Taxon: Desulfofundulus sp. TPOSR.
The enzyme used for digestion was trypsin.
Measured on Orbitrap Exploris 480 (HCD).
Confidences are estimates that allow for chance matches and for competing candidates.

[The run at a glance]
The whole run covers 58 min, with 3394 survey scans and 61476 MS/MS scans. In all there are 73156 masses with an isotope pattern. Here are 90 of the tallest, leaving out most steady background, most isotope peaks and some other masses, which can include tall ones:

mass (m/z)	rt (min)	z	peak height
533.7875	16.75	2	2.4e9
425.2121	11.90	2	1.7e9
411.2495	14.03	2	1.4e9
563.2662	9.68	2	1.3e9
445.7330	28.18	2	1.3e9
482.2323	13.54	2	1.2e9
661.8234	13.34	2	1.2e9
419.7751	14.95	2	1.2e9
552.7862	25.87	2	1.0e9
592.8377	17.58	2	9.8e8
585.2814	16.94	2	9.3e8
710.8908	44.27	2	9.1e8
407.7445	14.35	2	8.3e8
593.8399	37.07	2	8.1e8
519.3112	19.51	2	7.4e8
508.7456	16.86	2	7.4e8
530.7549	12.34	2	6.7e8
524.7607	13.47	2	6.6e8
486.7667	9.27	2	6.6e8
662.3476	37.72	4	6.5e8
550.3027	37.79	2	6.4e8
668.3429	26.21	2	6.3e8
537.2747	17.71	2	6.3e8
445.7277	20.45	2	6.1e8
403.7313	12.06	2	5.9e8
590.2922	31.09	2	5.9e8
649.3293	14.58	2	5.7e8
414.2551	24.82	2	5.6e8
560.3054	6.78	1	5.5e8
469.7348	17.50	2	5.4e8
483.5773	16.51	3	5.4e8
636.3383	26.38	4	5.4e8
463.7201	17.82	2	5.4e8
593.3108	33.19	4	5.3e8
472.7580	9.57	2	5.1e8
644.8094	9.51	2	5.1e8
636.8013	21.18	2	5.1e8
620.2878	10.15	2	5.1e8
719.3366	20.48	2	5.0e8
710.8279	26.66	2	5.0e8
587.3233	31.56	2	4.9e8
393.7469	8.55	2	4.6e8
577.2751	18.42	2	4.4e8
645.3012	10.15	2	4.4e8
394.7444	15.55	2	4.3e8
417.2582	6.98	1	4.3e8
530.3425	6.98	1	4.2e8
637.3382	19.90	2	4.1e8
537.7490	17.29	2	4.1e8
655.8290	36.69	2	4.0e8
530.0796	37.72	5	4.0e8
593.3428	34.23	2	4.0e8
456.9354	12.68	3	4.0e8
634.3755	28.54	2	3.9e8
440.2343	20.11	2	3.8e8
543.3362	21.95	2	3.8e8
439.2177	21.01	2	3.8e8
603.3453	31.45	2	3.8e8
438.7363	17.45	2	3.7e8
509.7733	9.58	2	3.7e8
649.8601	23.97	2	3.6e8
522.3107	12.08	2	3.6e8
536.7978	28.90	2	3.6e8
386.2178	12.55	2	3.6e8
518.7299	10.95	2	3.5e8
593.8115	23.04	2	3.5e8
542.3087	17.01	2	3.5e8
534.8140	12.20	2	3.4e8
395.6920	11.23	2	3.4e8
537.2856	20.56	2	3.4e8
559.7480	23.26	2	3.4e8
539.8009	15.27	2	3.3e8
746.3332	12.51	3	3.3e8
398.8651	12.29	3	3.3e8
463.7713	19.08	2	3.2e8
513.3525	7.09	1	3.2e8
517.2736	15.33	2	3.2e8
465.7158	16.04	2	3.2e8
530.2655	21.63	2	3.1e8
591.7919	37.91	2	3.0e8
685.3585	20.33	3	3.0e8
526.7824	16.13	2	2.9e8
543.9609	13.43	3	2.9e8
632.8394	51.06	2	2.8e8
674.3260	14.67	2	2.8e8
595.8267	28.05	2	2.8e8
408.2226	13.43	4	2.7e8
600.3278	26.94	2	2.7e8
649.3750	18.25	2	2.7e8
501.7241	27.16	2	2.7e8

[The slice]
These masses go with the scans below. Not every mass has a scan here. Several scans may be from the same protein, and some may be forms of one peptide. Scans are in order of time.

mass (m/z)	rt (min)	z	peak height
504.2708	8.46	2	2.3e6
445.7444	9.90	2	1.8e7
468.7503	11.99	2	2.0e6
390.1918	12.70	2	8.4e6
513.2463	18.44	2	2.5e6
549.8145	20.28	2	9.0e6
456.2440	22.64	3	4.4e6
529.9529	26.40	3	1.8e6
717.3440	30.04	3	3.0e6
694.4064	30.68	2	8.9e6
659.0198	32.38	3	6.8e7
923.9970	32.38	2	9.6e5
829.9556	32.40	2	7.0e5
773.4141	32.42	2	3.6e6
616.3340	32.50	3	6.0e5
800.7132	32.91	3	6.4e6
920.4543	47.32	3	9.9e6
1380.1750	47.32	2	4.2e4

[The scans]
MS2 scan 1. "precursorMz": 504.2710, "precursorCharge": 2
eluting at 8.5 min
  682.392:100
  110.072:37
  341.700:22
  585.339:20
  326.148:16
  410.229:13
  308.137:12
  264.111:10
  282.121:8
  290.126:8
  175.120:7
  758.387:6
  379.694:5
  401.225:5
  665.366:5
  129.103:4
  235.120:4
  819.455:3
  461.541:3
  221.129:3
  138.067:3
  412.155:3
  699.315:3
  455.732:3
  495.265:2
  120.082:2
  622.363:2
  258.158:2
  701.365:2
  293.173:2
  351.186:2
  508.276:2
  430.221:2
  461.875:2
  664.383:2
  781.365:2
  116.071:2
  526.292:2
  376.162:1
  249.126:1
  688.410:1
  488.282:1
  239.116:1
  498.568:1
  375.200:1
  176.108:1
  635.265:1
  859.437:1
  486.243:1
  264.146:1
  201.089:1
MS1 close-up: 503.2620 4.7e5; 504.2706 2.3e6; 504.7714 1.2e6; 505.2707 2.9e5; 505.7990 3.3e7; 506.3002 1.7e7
Candidate sequences:
1. STHPPIAER (confidence 0.99)
Protein: Protease HtpX homolog (htpX, A0A1M6MHD0, Desulfofundulus thermosubterraneus)
Fragment assignments:
175.12 y(1)
375.20 y(3)
488.28 y(4)
585.34 y(5)
293.17 y(5)++
682.39 y(6)
341.70 y(6)++
819.46 y(7)
410.23 y(7)++
326.15 b(3)
664.38 y(6)-H2O
665.37 y(6)-NH3
401.23 y(7)-H2O++
308.14 b(3)-H2O
495.27 precursor-H2O++
201.09 internal-AE
235.12 internal-HP
239.12 internal-TH
508.28 internal-PPIAE
110.07 immonium H

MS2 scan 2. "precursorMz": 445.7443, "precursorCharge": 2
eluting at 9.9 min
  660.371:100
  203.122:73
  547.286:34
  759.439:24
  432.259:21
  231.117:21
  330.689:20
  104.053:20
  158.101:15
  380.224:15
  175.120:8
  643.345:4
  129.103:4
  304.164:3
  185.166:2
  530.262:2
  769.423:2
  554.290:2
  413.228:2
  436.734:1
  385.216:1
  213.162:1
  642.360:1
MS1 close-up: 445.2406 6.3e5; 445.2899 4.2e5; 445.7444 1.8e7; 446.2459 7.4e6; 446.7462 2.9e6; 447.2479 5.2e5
Candidate sequences:
1. MVLDKER (confidence 0.99)
Protein: Dissimilatory adenylylsulfate reductase beta subunit (SAMN02745219_03057, A0A1M6L4Y0, Desulfofundulus thermosubterraneus)
Fragment assignments:
175.12 y(1)
304.16 y(2)
432.26 y(3)
547.29 y(4)
660.37 y(5)
330.69 y(5)++
759.44 y(6)
380.22 y(6)++
231.12 b(2)
530.26 y(4)-NH3
642.36 y(5)-H2O
643.35 y(5)-NH3
203.12 a(2)
185.17 internal-VL-CO
213.16 internal-VL
104.05 immonium M

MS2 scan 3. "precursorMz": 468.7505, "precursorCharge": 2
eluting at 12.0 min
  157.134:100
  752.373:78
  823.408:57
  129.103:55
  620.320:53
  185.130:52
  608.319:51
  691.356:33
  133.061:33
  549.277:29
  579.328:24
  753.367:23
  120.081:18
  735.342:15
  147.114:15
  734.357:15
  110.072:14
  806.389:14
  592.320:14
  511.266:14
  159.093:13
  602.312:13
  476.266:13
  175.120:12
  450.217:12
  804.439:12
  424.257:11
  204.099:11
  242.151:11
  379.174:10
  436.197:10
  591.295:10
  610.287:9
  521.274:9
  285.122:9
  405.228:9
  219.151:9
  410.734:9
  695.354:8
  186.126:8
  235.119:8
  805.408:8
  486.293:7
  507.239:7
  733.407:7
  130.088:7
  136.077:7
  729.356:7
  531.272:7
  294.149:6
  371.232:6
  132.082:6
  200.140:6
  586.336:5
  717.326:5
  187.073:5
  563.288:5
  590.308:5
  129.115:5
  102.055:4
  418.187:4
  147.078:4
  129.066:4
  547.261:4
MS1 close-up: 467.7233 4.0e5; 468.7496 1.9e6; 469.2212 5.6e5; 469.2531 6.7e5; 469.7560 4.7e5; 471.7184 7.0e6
Candidate sequences:
1. LAGSPHGLAN (confidence 0.99)
Protein: Protease HtpX homolog (htpX, A0A1M6MHD0, Desulfofundulus thermosubterraneus)
Fragment assignments:
133.06 y(1)
204.10 y(2)
511.27 y(5)
608.32 y(6)
695.35 y(7)
752.37 y(8)
823.41 y(9)
185.13 b(2)
242.15 b(3)
620.32 b(7)
733.41 b(8)
804.44 b(9)
187.07 y(2)-NH3
591.30 y(6)-NH3
734.36 y(8)-H2O
735.34 y(8)-NH3
805.41 y(9)-H2O
806.39 y(9)-NH3
602.31 b(7)-H2O
157.13 a(2)
592.32 a(7)
129.07 internal-AG
235.12 internal-PH
379.17 internal-GSPH
405.23 internal-PHGL
476.27 internal-PHGLA
110.07 immonium H

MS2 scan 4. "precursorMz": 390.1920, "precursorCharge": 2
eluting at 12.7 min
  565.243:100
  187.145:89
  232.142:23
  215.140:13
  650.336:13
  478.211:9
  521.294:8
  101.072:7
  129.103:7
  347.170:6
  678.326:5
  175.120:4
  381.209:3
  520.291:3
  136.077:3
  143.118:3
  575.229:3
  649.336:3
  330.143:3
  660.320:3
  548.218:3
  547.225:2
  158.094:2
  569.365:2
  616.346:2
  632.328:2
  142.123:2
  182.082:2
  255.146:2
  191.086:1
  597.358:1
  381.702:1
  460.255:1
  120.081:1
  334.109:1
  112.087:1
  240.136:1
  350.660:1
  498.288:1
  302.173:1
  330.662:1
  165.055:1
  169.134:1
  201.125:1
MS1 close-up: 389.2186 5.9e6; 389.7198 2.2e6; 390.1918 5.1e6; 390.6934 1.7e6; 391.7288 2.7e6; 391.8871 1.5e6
Candidate sequences:
1. TLSMDGR (confidence 0.99)
Protein: 3-isopropylmalate dehydratase large subunit (leuC, A0A1M6E590, Desulfofundulus thermosubterraneus)
Fragment assignments:
175.12 y(1)
232.14 y(2)
347.17 y(3)
478.21 y(4)
565.24 y(5)
678.33 y(6)
215.14 b(2)
302.17 b(3)
158.09 y(1)-NH3
330.14 y(3)-NH3
548.22 y(5)-NH3
660.32 y(6)-H2O
330.66 y(6)-H2O++
187.15 a(2)
201.13 internal-LS
334.11 internal-SMD
112.09 immonium R-NH3

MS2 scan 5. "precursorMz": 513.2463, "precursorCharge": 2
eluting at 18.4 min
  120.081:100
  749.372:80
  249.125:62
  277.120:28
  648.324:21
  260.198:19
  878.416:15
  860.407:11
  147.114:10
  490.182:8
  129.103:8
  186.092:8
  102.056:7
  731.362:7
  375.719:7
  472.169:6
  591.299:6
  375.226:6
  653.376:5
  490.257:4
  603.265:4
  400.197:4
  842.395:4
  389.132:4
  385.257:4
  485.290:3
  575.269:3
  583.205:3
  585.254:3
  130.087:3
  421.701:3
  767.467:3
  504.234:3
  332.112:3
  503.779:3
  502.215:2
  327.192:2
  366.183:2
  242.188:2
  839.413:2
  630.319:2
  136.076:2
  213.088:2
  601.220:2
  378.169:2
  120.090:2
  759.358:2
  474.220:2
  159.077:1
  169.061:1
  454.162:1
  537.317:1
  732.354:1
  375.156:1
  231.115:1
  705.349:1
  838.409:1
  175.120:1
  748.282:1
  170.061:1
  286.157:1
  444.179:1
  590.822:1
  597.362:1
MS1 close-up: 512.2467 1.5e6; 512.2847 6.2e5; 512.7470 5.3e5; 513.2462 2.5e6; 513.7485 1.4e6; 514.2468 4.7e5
Candidate sequences:
1. FETGTDDLK (confidence 0.99)
Protein: Dissimilatory adenylylsulfate reductase beta subunit (SAMN02745219_03057, A0A1M6L4Y0, Desulfofundulus thermosubterraneus)
Fragment assignments:
147.11 y(1)
260.20 y(2)
375.23 y(3)
490.26 y(4)
591.30 y(5)
648.32 y(6)
749.37 y(7)
878.42 y(8)
277.12 b(2)
378.17 b(3)
129.10 y(1)-H2O
130.09 y(1)-NH3
242.19 y(2)-H2O
630.32 y(6)-H2O
731.36 y(7)-H2O
366.18 y(7)-H2O++
860.41 y(8)-H2O
748.28 b(7)-H2O
249.13 a(2)
159.08 internal-TG
332.11 internal-TDD
375.16 internal-TGTD
389.13 internal-GTDD
102.06 immonium E
120.08 immonium F

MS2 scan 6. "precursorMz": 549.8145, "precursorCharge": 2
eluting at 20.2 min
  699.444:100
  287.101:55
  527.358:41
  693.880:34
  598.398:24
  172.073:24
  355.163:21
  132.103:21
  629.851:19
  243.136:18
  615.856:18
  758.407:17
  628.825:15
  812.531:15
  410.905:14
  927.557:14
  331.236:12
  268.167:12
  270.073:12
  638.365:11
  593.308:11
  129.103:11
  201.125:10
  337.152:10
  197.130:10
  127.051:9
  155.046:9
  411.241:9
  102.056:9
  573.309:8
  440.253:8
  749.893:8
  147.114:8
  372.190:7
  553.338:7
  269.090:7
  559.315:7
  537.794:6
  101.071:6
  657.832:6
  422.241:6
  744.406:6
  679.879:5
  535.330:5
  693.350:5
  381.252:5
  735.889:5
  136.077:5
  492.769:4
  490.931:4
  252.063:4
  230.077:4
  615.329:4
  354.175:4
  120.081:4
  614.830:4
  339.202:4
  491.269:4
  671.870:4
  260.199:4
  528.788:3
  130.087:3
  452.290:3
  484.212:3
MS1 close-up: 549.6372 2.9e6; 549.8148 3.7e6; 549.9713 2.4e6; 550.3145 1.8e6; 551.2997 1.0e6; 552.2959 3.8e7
Candidate sequences:
1. GNDITAPVAIK (confidence 0.99)
Protein: 3-isopropylmalate dehydratase large subunit (leuC, A0A1M6E590, Desulfofundulus thermosubterraneus)
Fragment assignments:
147.11 y(1)
260.20 y(2)
331.24 y(3)
527.36 y(5)
598.40 y(6)
699.44 y(7)
812.53 y(8)
927.56 y(9)
172.07 b(2)
287.10 b(3)
129.10 y(1)-H2O
130.09 y(1)-NH3
155.05 b(2)-NH3
269.09 b(3)-H2O
270.07 b(3)-NH3
197.13 internal-PV
230.08 internal-ND
268.17 internal-APV
381.25 internal-PVAI

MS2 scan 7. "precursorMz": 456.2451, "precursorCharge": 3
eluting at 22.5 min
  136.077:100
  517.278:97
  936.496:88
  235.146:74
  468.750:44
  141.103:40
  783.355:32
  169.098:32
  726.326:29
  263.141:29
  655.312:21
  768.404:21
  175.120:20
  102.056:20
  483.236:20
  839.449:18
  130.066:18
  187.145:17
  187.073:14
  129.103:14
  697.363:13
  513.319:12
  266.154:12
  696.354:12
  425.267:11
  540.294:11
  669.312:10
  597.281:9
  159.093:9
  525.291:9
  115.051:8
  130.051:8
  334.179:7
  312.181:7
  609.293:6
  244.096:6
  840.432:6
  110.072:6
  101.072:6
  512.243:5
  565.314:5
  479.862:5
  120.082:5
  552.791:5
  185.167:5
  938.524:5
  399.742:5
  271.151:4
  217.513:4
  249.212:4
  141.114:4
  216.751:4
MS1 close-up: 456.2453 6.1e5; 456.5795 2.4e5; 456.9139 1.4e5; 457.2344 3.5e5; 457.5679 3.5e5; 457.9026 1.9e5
Candidate sequences:
1. YVAPPALDDIHR (confidence 0.99)
Protein: Uncharacterized protein (SAMN02745219_03264, A0A1M6LX63, Desulfofundulus thermosubterraneus)
Fragment assignments:
175.12 y(1)
312.18 y(2)
425.27 y(3)
540.29 y(4)
655.31 y(5)
768.40 y(6)
839.45 y(7)
936.50 y(8)
468.75 y(8)++
517.28 y(9)++
552.79 y(10)++
263.14 b(2)
334.18 b(3)
235.15 a(2)
141.10 internal-AP-CO
169.10 internal-AP
266.15 internal-APP
609.29 internal-PPALDD
110.07 immonium H
136.08 immonium Y

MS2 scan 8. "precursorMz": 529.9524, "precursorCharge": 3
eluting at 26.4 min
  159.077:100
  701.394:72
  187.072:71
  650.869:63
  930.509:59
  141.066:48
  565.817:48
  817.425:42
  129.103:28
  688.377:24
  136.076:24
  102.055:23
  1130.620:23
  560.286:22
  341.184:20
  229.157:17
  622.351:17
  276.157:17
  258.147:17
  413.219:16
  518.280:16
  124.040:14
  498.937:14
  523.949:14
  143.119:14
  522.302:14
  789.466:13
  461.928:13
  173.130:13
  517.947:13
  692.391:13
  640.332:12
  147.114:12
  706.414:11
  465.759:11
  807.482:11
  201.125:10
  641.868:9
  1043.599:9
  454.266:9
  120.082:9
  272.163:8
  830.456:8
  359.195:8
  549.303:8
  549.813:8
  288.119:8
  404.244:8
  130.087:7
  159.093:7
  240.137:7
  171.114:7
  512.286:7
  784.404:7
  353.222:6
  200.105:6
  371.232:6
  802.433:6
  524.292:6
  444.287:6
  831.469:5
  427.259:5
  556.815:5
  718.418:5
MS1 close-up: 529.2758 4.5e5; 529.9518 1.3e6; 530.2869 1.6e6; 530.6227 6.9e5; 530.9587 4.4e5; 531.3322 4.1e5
Candidate sequences:
1. GETGLSIIEKFHEK (confidence 0.99)
Protein: Uncharacterized protein (SAMN02745219_03264, A0A1M6LX63, Desulfofundulus thermosubterraneus)
Fragment assignments:
147.11 y(1)
276.16 y(2)
413.22 y(3)
560.29 y(4)
688.38 y(5)
817.43 y(6)
930.51 y(7)
465.76 y(7)++
1043.60 y(8)
522.30 y(8)++
1130.62 y(9)
565.82 y(9)++
650.87 y(11)++
701.39 y(12)++
187.07 b(2)
288.12 b(3)
129.10 y(1)-H2O
130.09 y(1)-NH3
258.15 y(2)-H2O
556.82 y(9)-H2O++
641.87 y(11)-H2O++
692.39 y(12)-H2O++
640.33 b(7)-H2O
159.08 a(2)
523.95 precursor-H2O+++
143.12 internal-GL-CO
171.11 internal-GL
173.13 internal-LS-CO
201.13 internal-LS
272.16 internal-TGL
353.22 internal-IEK-H2O
359.20 internal-TGLS
371.23 internal-IEK
102.06 immonium E
120.08 immonium F

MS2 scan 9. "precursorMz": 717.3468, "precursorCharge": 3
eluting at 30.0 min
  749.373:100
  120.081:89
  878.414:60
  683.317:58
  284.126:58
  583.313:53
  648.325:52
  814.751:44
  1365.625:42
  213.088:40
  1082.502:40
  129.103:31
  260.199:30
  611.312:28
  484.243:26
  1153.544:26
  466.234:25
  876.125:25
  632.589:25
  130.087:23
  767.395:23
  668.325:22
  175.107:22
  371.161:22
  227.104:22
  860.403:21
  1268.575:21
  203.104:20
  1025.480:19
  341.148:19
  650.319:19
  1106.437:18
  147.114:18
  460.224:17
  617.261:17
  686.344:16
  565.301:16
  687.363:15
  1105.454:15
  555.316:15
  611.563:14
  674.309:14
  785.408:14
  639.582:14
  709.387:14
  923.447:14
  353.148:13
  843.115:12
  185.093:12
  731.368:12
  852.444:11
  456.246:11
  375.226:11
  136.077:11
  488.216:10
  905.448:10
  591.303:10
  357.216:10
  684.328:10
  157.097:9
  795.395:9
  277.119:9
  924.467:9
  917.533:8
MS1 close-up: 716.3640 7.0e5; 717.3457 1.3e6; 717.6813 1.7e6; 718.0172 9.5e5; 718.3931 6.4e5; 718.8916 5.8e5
Compared with scan 5, this peptide measures about 1124.54 Da heavier. Shared peaks include that scan's y(1), y(2), y(3), y(5), y(6), y(7) and y(8).
Candidate sequences:
1. TTPEGSIVPDAGFETGTDDLK (confidence 0.99)
Protein: Dissimilatory adenylylsulfate reductase beta subunit (SAMN02745219_03057, A0A1M6L4Y0, Desulfofundulus thermosubterraneus)
Fragment assignments:
147.11 y(1)
260.20 y(2)
375.23 y(3)
591.30 y(5)
648.33 y(6)
749.37 y(7)
878.41 y(8)
1025.48 y(9)
1082.50 y(10)
1153.54 y(11)
1268.58 y(12)
1365.63 y(13)
683.32 y(13)++
203.10 b(2)
686.34 b(7)
785.41 b(8)
129.10 y(1)-H2O
130.09 y(1)-NH3
357.22 y(3)-H2O
731.37 y(7)-H2O
860.40 y(8)-H2O
674.31 y(13)-H2O++
185.09 b(2)-H2O
668.33 b(7)-H2O
767.40 b(8)-H2O
175.11 a(2)
213.09 internal-PD
227.10 internal-PE
277.12 internal-FE
284.13 internal-PEG
341.15 internal-PDAG
371.16 internal-PEGS
484.24 internal-PEGSI
488.22 internal-PDAGF
583.31 internal-PEGSIV
617.26 internal-PDAGFE
120.08 immonium F

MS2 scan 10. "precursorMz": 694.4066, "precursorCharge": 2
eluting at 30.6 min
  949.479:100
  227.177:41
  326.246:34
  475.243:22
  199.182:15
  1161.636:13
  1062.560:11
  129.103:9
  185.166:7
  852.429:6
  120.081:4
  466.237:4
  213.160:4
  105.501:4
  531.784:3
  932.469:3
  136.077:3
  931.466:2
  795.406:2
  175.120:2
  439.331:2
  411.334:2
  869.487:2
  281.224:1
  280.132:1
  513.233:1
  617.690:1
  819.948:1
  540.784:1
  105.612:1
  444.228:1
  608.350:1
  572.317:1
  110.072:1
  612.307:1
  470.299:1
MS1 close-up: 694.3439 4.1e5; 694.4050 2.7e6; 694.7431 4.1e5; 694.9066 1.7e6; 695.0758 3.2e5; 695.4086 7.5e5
Candidate sequences:
1. LIVIPGTQEVYR (confidence 0.99)
Protein: 3-isopropylmalate dehydratase large subunit (leuC, A0A1M6E590, Desulfofundulus thermosubterraneus)
Fragment assignments:
175.12 y(1)
795.41 y(6)
852.43 y(7)
949.48 y(8)
475.24 y(8)++
1062.56 y(9)
531.78 y(9)++
1161.64 y(10)
227.18 b(2)
326.25 b(3)
439.33 b(4)
931.47 y(8)-H2O
466.24 y(8)-H2O++
572.32 y(10)-H2O++
199.18 a(2)
411.33 a(4)
185.17 internal-IV-CO
213.16 internal-IV
513.23 internal-PGTQE
136.08 immonium Y

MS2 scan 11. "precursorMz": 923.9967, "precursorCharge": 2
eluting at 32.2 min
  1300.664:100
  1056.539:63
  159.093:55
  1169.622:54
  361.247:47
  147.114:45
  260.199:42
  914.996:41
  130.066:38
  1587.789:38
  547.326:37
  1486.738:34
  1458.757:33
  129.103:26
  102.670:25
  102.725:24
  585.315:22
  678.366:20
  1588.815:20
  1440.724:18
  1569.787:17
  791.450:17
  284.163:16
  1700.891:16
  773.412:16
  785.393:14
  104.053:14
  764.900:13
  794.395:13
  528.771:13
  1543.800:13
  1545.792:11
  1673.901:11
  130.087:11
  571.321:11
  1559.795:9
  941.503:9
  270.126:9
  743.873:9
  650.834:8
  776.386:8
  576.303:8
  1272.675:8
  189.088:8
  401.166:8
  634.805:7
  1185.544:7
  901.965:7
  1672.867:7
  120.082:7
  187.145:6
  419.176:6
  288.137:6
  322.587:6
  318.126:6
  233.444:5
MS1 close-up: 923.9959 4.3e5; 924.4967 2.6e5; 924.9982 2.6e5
Candidate sequences:
1. STIPLRGSEDIMWTIK (confidence 0.99)
Protein: Dissimilatory adenylylsulfate reductase beta subunit (SAMN02745219_03057, A0A1M6L4Y0, Desulfofundulus thermosubterraneus)
Fragment assignments:
147.11 y(1)
260.20 y(2)
361.25 y(3)
547.33 y(4)
678.37 y(5)
791.45 y(6)
773.41 y(13)++
189.09 b(2)
941.50 b(9)
1056.54 b(10)
528.77 b(10)++
1169.62 b(11)
585.32 b(11)++
1300.66 b(12)
650.83 b(12)++
1486.74 b(13)
743.87 b(13)++
1587.79 b(14)
794.40 b(14)++
1700.89 b(15)
129.10 y(1)-H2O
130.09 y(1)-NH3
764.90 y(13)-NH3++
284.16 b(3)-H2O
576.30 b(11)-H2O++
1569.79 b(14)-H2O
785.39 b(14)-H2O++
1559.80 a(14)
915.00 precursor-H2O++
270.13 internal-WT-H2O
288.14 internal-WT
318.13 internal-MW
401.17 internal-MWT-H2O
419.18 internal-MWT
104.05 immonium M
159.09 immonium W

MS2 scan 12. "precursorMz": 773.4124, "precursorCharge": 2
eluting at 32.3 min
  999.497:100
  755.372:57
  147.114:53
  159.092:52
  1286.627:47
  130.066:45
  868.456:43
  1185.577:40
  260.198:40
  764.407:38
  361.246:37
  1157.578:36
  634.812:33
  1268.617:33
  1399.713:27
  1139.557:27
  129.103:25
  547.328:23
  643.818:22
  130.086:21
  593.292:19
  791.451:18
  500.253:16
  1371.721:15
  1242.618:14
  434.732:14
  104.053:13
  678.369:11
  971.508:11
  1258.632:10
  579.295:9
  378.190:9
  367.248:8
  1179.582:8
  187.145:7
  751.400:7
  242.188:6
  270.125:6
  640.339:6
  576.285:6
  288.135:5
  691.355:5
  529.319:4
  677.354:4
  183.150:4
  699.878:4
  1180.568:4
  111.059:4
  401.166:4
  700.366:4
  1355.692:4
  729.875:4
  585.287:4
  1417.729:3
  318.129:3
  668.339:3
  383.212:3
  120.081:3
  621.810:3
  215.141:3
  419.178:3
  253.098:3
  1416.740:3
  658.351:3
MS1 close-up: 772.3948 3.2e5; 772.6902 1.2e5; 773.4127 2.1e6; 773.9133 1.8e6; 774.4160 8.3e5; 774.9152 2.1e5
Compared with scan 11, the neutral mass is about 301.17 Da lighter. Shared peaks include scan 11's y(1), y(2), y(3), y(4), y(5) and y(6). Shifted by that mass, divided by the ion's charge: scan 11's b(9) to 640.34 (b(6) here), b(10) to 755.37 (b(7) here), b(10)++ to 378.19 (b(7)++ here), b(11) to 868.46 (b(8) here), b(11)++ to 434.73 (b(8)++ here).
Candidate sequences:
1. PLRGSEDIMWTIK (confidence 0.99)
Protein: Dissimilatory adenylylsulfate reductase beta subunit (SAMN02745219_03057, A0A1M6L4Y0, Desulfofundulus thermosubterraneus)
Fragment assignments:
147.11 y(1)
260.20 y(2)
361.25 y(3)
547.33 y(4)
678.37 y(5)
791.45 y(6)
1179.58 y(10)
668.34 y(11)++
367.25 b(3)
640.34 b(6)
755.37 b(7)
378.19 b(7)++
868.46 b(8)
434.73 b(8)++
999.50 b(9)
500.25 b(9)++
1185.58 b(10)
593.29 b(10)++
1286.63 b(11)
643.82 b(11)++
1399.71 b(12)
700.37 b(12)++
129.10 y(1)-H2O
130.09 y(1)-NH3
242.19 y(2)-H2O
529.32 y(4)-H2O
1268.62 b(11)-H2O
634.81 b(11)-H2O++
691.36 b(12)-H2O++
183.15 a(2)
971.51 a(9)
1157.58 a(10)
1258.63 a(11)
1371.72 a(12)
764.41 precursor-H2O++
187.15 internal-TI-CO
215.14 internal-TI
270.13 internal-WT-H2O
288.14 internal-WT
318.13 internal-MW
401.17 internal-MWT-H2O
419.18 internal-MWT
104.05 immonium M
159.09 immonium W

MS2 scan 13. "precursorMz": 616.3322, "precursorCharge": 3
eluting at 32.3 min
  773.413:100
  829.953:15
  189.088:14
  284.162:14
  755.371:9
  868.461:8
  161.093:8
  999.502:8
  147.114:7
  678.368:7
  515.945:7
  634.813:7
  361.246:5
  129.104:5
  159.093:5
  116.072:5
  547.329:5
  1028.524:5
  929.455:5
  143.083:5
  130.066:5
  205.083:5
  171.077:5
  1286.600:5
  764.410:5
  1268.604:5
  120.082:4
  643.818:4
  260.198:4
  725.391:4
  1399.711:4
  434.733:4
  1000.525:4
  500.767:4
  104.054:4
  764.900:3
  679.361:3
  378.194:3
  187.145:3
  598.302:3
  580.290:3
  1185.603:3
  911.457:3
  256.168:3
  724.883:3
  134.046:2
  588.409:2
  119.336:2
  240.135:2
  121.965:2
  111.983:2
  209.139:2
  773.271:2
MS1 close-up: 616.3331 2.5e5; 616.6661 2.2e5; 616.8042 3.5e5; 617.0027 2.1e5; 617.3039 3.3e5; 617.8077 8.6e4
Same neutral mass as scan 11, in a different charge state and at about the same time. Recurring here: that scan's b(2), y(1), y(2), y(3), y(4), y(5) and y(13)++.
Candidate sequences:
1. STIPLRGSEDIMWTIK (confidence 0.99)
Protein: Dissimilatory adenylylsulfate reductase beta subunit (SAMN02745219_03057, A0A1M6L4Y0, Desulfofundulus thermosubterraneus)
Fragment assignments:
147.11 y(1)
260.20 y(2)
361.25 y(3)
547.33 y(4)
678.37 y(5)
724.88 y(12)++
773.41 y(13)++
515.95 y(13)+++
829.95 y(14)++
189.09 b(2)
129.10 y(1)-H2O
764.41 y(13)-H2O++
764.90 y(13)-NH3++
171.08 b(2)-H2O
284.16 b(3)-H2O
161.09 a(2)
104.05 immonium M
159.09 immonium W
725.39 y(12)++ 13C

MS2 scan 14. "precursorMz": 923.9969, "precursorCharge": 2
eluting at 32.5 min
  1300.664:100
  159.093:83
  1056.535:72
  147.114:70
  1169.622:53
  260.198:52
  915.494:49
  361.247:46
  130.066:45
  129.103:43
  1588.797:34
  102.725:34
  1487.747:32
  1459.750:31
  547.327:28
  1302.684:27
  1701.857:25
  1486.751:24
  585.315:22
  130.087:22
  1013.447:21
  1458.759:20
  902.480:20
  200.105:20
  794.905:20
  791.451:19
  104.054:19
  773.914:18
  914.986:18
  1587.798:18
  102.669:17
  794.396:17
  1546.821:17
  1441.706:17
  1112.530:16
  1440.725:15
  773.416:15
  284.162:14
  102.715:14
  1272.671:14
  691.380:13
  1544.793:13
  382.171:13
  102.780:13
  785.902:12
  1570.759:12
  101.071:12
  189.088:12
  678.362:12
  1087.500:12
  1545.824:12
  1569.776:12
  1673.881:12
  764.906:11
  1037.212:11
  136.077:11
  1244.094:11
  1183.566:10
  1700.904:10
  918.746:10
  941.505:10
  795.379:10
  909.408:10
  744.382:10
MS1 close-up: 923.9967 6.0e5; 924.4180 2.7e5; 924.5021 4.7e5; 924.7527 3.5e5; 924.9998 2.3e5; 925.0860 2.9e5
The same precursor as scan 11 and at about the same time. Recurring here: scan 11's b(15), y(1), y(2), y(3), y(4), y(5), y(6) and y(13)++.
Candidate sequences:
1. STIPLRGSEDIMWTIK (confidence 0.99)
Protein: Dissimilatory adenylylsulfate reductase beta subunit (SAMN02745219_03057, A0A1M6L4Y0, Desulfofundulus thermosubterraneus)
Fragment assignments:
147.11 y(1)
260.20 y(2)
361.25 y(3)
547.33 y(4)
678.36 y(5)
791.45 y(6)
1545.82 y(13)
773.42 y(13)++
189.09 b(2)
941.51 b(9)
1056.54 b(10)
1169.62 b(11)
585.32 b(11)++
1300.66 b(12)
1486.75 b(13)
1587.80 b(14)
794.40 b(14)++
1700.90 b(15)
129.10 y(1)-H2O
130.09 y(1)-NH3
764.91 y(13)-NH3++
284.16 b(3)-H2O
1569.78 b(14)-H2O
1570.76 b(14)-NH3
1272.67 a(12)
1458.76 a(13)
914.99 precursor-H2O++
915.49 precursor-NH3++
104.05 immonium M
159.09 immonium W
773.91 y(13)++ 13C
794.91 b(14)++ 13C
1459.75 a(13) 13C
1487.75 b(13) 13C
1546.82 y(13) 13C
1588.80 b(14) 13C

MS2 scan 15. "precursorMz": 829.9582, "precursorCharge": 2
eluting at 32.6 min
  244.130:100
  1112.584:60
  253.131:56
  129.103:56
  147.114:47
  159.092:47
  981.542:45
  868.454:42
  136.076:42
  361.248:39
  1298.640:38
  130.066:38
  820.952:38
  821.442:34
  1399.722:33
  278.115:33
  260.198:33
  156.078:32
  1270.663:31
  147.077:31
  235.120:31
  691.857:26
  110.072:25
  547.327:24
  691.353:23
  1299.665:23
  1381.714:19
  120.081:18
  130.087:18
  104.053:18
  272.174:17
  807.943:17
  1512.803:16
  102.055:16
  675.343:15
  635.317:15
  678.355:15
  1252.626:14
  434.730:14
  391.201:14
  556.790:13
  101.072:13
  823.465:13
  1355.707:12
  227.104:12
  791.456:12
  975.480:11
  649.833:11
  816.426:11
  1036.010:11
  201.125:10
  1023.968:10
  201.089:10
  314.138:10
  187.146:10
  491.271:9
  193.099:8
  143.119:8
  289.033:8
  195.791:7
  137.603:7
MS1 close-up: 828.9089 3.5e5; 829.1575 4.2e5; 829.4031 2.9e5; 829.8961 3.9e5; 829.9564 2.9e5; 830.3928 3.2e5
Against scan 12, the neutral mass is about 113.09 Da heavier. The two peak together, so the shorter may have broken off the longer in the ion source. Shared peaks include scan 12's y(1), y(2), y(3), y(4), y(5) and y(6). Moved by the same mass, divided by the ion's charge: scan 12's b(7) to 868.45 (b(8) here), b(7)++ to 434.73 (b(8)++ here), b(8) to 981.54 (b(9) here), b(8)++ to 491.27 (b(9)++ here), b(9) to 1112.58 (b(10) here).
Candidate sequences:
1. IPLRGSEDIMWTIK (confidence 0.85)
2. other (confidence 0.15)
Protein: Dissimilatory adenylylsulfate reductase beta subunit (SAMN02745219_03057, A0A1M6L4Y0, Desulfofundulus thermosubterraneus)
Fragment assignments:
147.11 y(1)
260.20 y(2)
361.25 y(3)
547.33 y(4)
678.36 y(5)
791.46 y(6)
868.45 b(8)
434.73 b(8)++
981.54 b(9)
491.27 b(9)++
1112.58 b(10)
556.79 b(10)++
1298.64 b(11)
649.83 b(11)++
1399.72 b(12)
1512.80 b(13)
129.10 y(1)-H2O
130.09 y(1)-NH3
1381.71 b(12)-H2O
691.35 b(12)-H2O++
691.86 b(12)-NH3++
1270.66 a(11)
820.95 precursor-H2O++
821.44 precursor-NH3++
102.06 immonium E
104.05 immonium M
159.09 immonium W

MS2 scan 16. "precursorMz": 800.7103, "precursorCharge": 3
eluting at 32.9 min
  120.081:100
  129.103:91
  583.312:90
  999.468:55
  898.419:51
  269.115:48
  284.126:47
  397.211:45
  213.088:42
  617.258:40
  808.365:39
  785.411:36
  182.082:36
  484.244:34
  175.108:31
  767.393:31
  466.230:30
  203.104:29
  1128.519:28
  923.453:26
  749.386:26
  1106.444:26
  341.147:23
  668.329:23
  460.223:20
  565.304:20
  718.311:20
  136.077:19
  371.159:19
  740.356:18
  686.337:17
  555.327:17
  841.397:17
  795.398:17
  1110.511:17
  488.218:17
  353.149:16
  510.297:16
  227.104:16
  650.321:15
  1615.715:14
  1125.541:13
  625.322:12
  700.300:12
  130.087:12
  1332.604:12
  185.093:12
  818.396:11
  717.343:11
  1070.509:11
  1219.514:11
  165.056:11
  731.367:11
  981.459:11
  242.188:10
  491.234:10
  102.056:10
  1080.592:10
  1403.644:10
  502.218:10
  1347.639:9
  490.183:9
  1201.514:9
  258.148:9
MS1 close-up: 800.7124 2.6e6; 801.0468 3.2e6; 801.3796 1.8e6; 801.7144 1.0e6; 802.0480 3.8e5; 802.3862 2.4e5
Relative to scan 9, the neutral mass is about 250.09 Da heavier. Recurring here: that scan's b(2), b(7) and b(8). Moved by the same mass: scan 9's y(1) to 397.21 (y(3) here), y(2) to 510.30 (y(4) here), y(3) to 625.32 (y(5) here), y(5) to 841.40 (y(7) here), y(6) to 898.42 (y(8) here).
Candidate sequences:
1. TTPEGSIVPDAGFETGTDDLKSY (confidence 0.99)
Protein: Dissimilatory adenylylsulfate reductase beta subunit (SAMN02745219_03057, A0A1M6L4Y0, Desulfofundulus thermosubterraneus)
Fragment assignments:
182.08 y(1)
269.12 y(2)
397.21 y(3)
510.30 y(4)
625.32 y(5)
740.36 y(6)
841.40 y(7)
898.42 y(8)
999.47 y(9)
1128.52 y(10)
1332.60 y(12)
1403.64 y(13)
1615.72 y(15)
808.37 y(15)++
203.10 b(2)
686.34 b(7)
785.41 b(8)
1125.54 b(12)
981.46 y(9)-H2O
491.23 y(9)-H2O++
1110.51 y(10)-H2O
185.09 b(2)-H2O
668.33 b(7)-H2O
767.39 b(8)-H2O
175.11 a(2)
213.09 internal-PD
227.10 internal-PE
242.19 internal-LK
258.15 internal-GSI
284.13 internal-PEG
341.15 internal-PDAG
371.16 internal-PEGS
484.24 internal-PEGSI
488.22 internal-PDAGF
583.31 internal-PEGSIV
617.26 internal-PDAGFE
102.06 immonium E
120.08 immonium F
136.08 immonium Y

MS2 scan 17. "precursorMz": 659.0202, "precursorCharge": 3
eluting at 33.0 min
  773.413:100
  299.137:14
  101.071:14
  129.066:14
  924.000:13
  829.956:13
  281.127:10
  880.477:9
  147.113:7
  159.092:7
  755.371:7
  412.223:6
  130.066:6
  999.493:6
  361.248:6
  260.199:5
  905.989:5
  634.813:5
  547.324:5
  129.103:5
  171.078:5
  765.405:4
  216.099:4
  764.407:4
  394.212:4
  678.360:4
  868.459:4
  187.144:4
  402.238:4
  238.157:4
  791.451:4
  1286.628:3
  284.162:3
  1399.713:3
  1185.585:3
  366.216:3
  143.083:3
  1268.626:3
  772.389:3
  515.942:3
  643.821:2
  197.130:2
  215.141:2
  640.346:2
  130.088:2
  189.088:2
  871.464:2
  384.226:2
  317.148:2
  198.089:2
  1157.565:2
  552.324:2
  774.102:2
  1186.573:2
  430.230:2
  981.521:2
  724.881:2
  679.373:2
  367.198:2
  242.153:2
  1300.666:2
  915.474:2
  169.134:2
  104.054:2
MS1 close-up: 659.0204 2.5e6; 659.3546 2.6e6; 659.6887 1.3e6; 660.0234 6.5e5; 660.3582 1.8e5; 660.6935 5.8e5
Compared with scan 14, this peptide measures about 128.06 Da heavier. The two peak together, so the shorter may have broken off the longer in the ion source. The peaks in common include that scan's y(1), y(2), y(3), y(4), y(5), y(6) and y(13)++. Shifted by that mass: that scan's b(2) to 317.15 (b(4) here).
Candidate sequences:
1. GASTIPLRGSEDIMWTIK (confidence 0.99)
Protein: Dissimilatory adenylylsulfate reductase beta subunit (SAMN02745219_03057, A0A1M6L4Y0, Desulfofundulus thermosubterraneus)
Fragment assignments:
147.11 y(1)
260.20 y(2)
361.25 y(3)
547.32 y(4)
678.36 y(5)
791.45 y(6)
724.88 y(12)++
773.41 y(13)++
829.96 y(14)++
880.48 y(15)++
924.00 y(16)++
129.07 b(2)
216.10 b(3)
317.15 b(4)
430.23 b(5)
129.10 y(1)-H2O
130.09 y(1)-NH3
764.41 y(13)-H2O++
871.46 y(15)-H2O++
915.47 y(16)-NH3++
198.09 b(3)-H2O
299.14 b(4)-H2O
412.22 b(5)-H2O
640.35 b(13)-H2O++
101.07 a(2)
402.24 a(5)
171.08 internal-ST-H2O
187.14 internal-TI-CO
189.09 internal-ST
197.13 internal-TI-H2O
215.14 internal-TI
104.05 immonium M
159.09 immonium W

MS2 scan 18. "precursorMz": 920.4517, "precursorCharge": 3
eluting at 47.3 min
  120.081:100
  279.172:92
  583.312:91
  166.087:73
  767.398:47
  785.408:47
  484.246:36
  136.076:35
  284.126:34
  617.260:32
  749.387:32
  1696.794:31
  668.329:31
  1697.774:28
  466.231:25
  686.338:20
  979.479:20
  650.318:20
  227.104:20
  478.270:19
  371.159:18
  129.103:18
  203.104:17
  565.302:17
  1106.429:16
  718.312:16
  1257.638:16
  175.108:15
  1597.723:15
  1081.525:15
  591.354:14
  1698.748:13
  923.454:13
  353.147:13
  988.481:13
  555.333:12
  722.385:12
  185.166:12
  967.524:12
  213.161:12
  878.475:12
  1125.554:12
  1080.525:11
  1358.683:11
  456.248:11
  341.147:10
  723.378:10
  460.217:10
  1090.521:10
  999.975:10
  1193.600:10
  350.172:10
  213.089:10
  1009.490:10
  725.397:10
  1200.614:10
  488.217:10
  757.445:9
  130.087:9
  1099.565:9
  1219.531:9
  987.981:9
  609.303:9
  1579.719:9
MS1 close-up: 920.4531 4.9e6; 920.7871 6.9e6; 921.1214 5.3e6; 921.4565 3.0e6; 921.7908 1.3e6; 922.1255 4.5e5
Against scan 16, this peptide measures about 359.22 Da heavier. The peaks in common include that scan's b(2), b(7), b(8) and b(12). Moved by the same mass, divided by the ion's charge: scan 16's y(6) to 1099.57 (y(9) here), y(7) to 1200.61 (y(10) here), y(8) to 1257.64 (y(11) here), y(9) to 1358.68 (y(12) here), y(15)++ to 987.98 (y(18)++ here).
Candidate sequences:
1. TTPEGSIVPDAGFETGTDDLKSYVLF (confidence 0.90)
Protein: Dissimilatory adenylylsulfate reductase beta subunit (SAMN02745219_03057, A0A1M6L4Y0, Desulfofundulus thermosubterraneus)
Fragment assignments:
166.09 y(1)
279.17 y(2)
1099.57 y(9)
1200.61 y(10)
1257.64 y(11)
1358.68 y(12)
987.98 y(18)++
203.10 b(2)
686.34 b(7)
785.41 b(8)
1125.55 b(12)
967.52 y(8)-NH3
668.33 b(7)-H2O
767.40 b(8)-H2O
979.48 b(10)-H2O
175.11 a(2)
185.17 internal-IV-CO
213.09 internal-PD
213.16 internal-IV
227.10 internal-PE
284.13 internal-PEG
341.15 internal-PDAG
350.17 internal-SYV
371.16 internal-PEGS
478.27 internal-KSYV
484.25 internal-PEGSI
488.22 internal-PDAGF
583.31 internal-PEGSIV
617.26 internal-PDAGFE
120.08 immonium F
136.08 immonium Y
988.48 y(18)++ 13C

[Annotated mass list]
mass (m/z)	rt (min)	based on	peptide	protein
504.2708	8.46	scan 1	STHPPIAER	htpX
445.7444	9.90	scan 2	MVLDKER	Dissimilatory adenylylsulfate reductase beta subunit (A0A1M6L4Y0)
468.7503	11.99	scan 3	LAGSPHGLAN	htpX
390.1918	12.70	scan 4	TLSMDGR	leuC
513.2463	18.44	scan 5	FETGTDDLK	Dissimilatory adenylylsulfate reductase beta subunit (A0A1M6L4Y0)
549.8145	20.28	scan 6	GNDITAPVAIK	leuC
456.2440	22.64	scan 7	YVAPPALDDIHR	Uncharacterized protein (A0A1M6LX63)
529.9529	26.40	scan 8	GETGLSIIEKFHEK	Uncharacterized protein (A0A1M6LX63)
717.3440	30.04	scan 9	TTPEGSIVPDAGFETGTDDLK	Dissimilatory adenylylsulfate reductase beta subunit (A0A1M6L4Y0)
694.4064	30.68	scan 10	LIVIPGTQEVYR	leuC
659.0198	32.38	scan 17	GASTIPLRGSEDIMWTIK	Dissimilatory adenylylsulfate reductase beta subunit (A0A1M6L4Y0)
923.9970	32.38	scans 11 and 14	STIPLRGSEDIMWTIK	Dissimilatory adenylylsulfate reductase beta subunit (A0A1M6L4Y0)
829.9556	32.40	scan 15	IPLRGSEDIMWTIK	Dissimilatory adenylylsulfate reductase beta subunit (A0A1M6L4Y0)
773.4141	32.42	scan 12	PLRGSEDIMWTIK	Dissimilatory adenylylsulfate reductase beta subunit (A0A1M6L4Y0)
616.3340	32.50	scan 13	STIPLRGSEDIMWTIK	Dissimilatory adenylylsulfate reductase beta subunit (A0A1M6L4Y0)
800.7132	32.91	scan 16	TTPEGSIVPDAGFETGTDDLKSY	Dissimilatory adenylylsulfate reductase beta subunit (A0A1M6L4Y0)
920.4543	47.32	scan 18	TTPEGSIVPDAGFETGTDDLKSYVLF	Dissimilatory adenylylsulfate reductase beta subunit (A0A1M6L4Y0)
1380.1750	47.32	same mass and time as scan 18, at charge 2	TTPEGSIVPDAGFETGTDDLKSYVLF	Dissimilatory adenylylsulfate reductase beta subunit (A0A1M6L4Y0)

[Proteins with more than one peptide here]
- Scans 1 and 3: 2 peptides of Protease HtpX homolog (htpX, A0A1M6MHD0, Desulfofundulus thermosubterraneus). These scans cover residues 217-226 and 265-273 of its 281 residues.
- Scans 2, 5, 9, 11, 12, 13, 14, 15, 16, 17 and 18: 9 peptides of Dissimilatory adenylylsulfate reductase beta subunit (SAMN02745219_03057, A0A1M6L4Y0, Desulfofundulus thermosubterraneus). These scans cover residues 30-36, 74-91 and 106-131 of its 146 residues.
- Scans 4, 6 and 10: 3 peptides of 3-isopropylmalate dehydratase large subunit (leuC, A0A1M6E590, Desulfofundulus thermosubterraneus). These scans cover residues 34-44, 205-211 and 326-337 of its 420 residues.
- Scans 7 and 8: 2 peptides of Uncharacterized protein (SAMN02745219_03264, A0A1M6LX63, Desulfofundulus thermosubterraneus). These scans cover residues 75-88 and 183-194 of its 204 residues.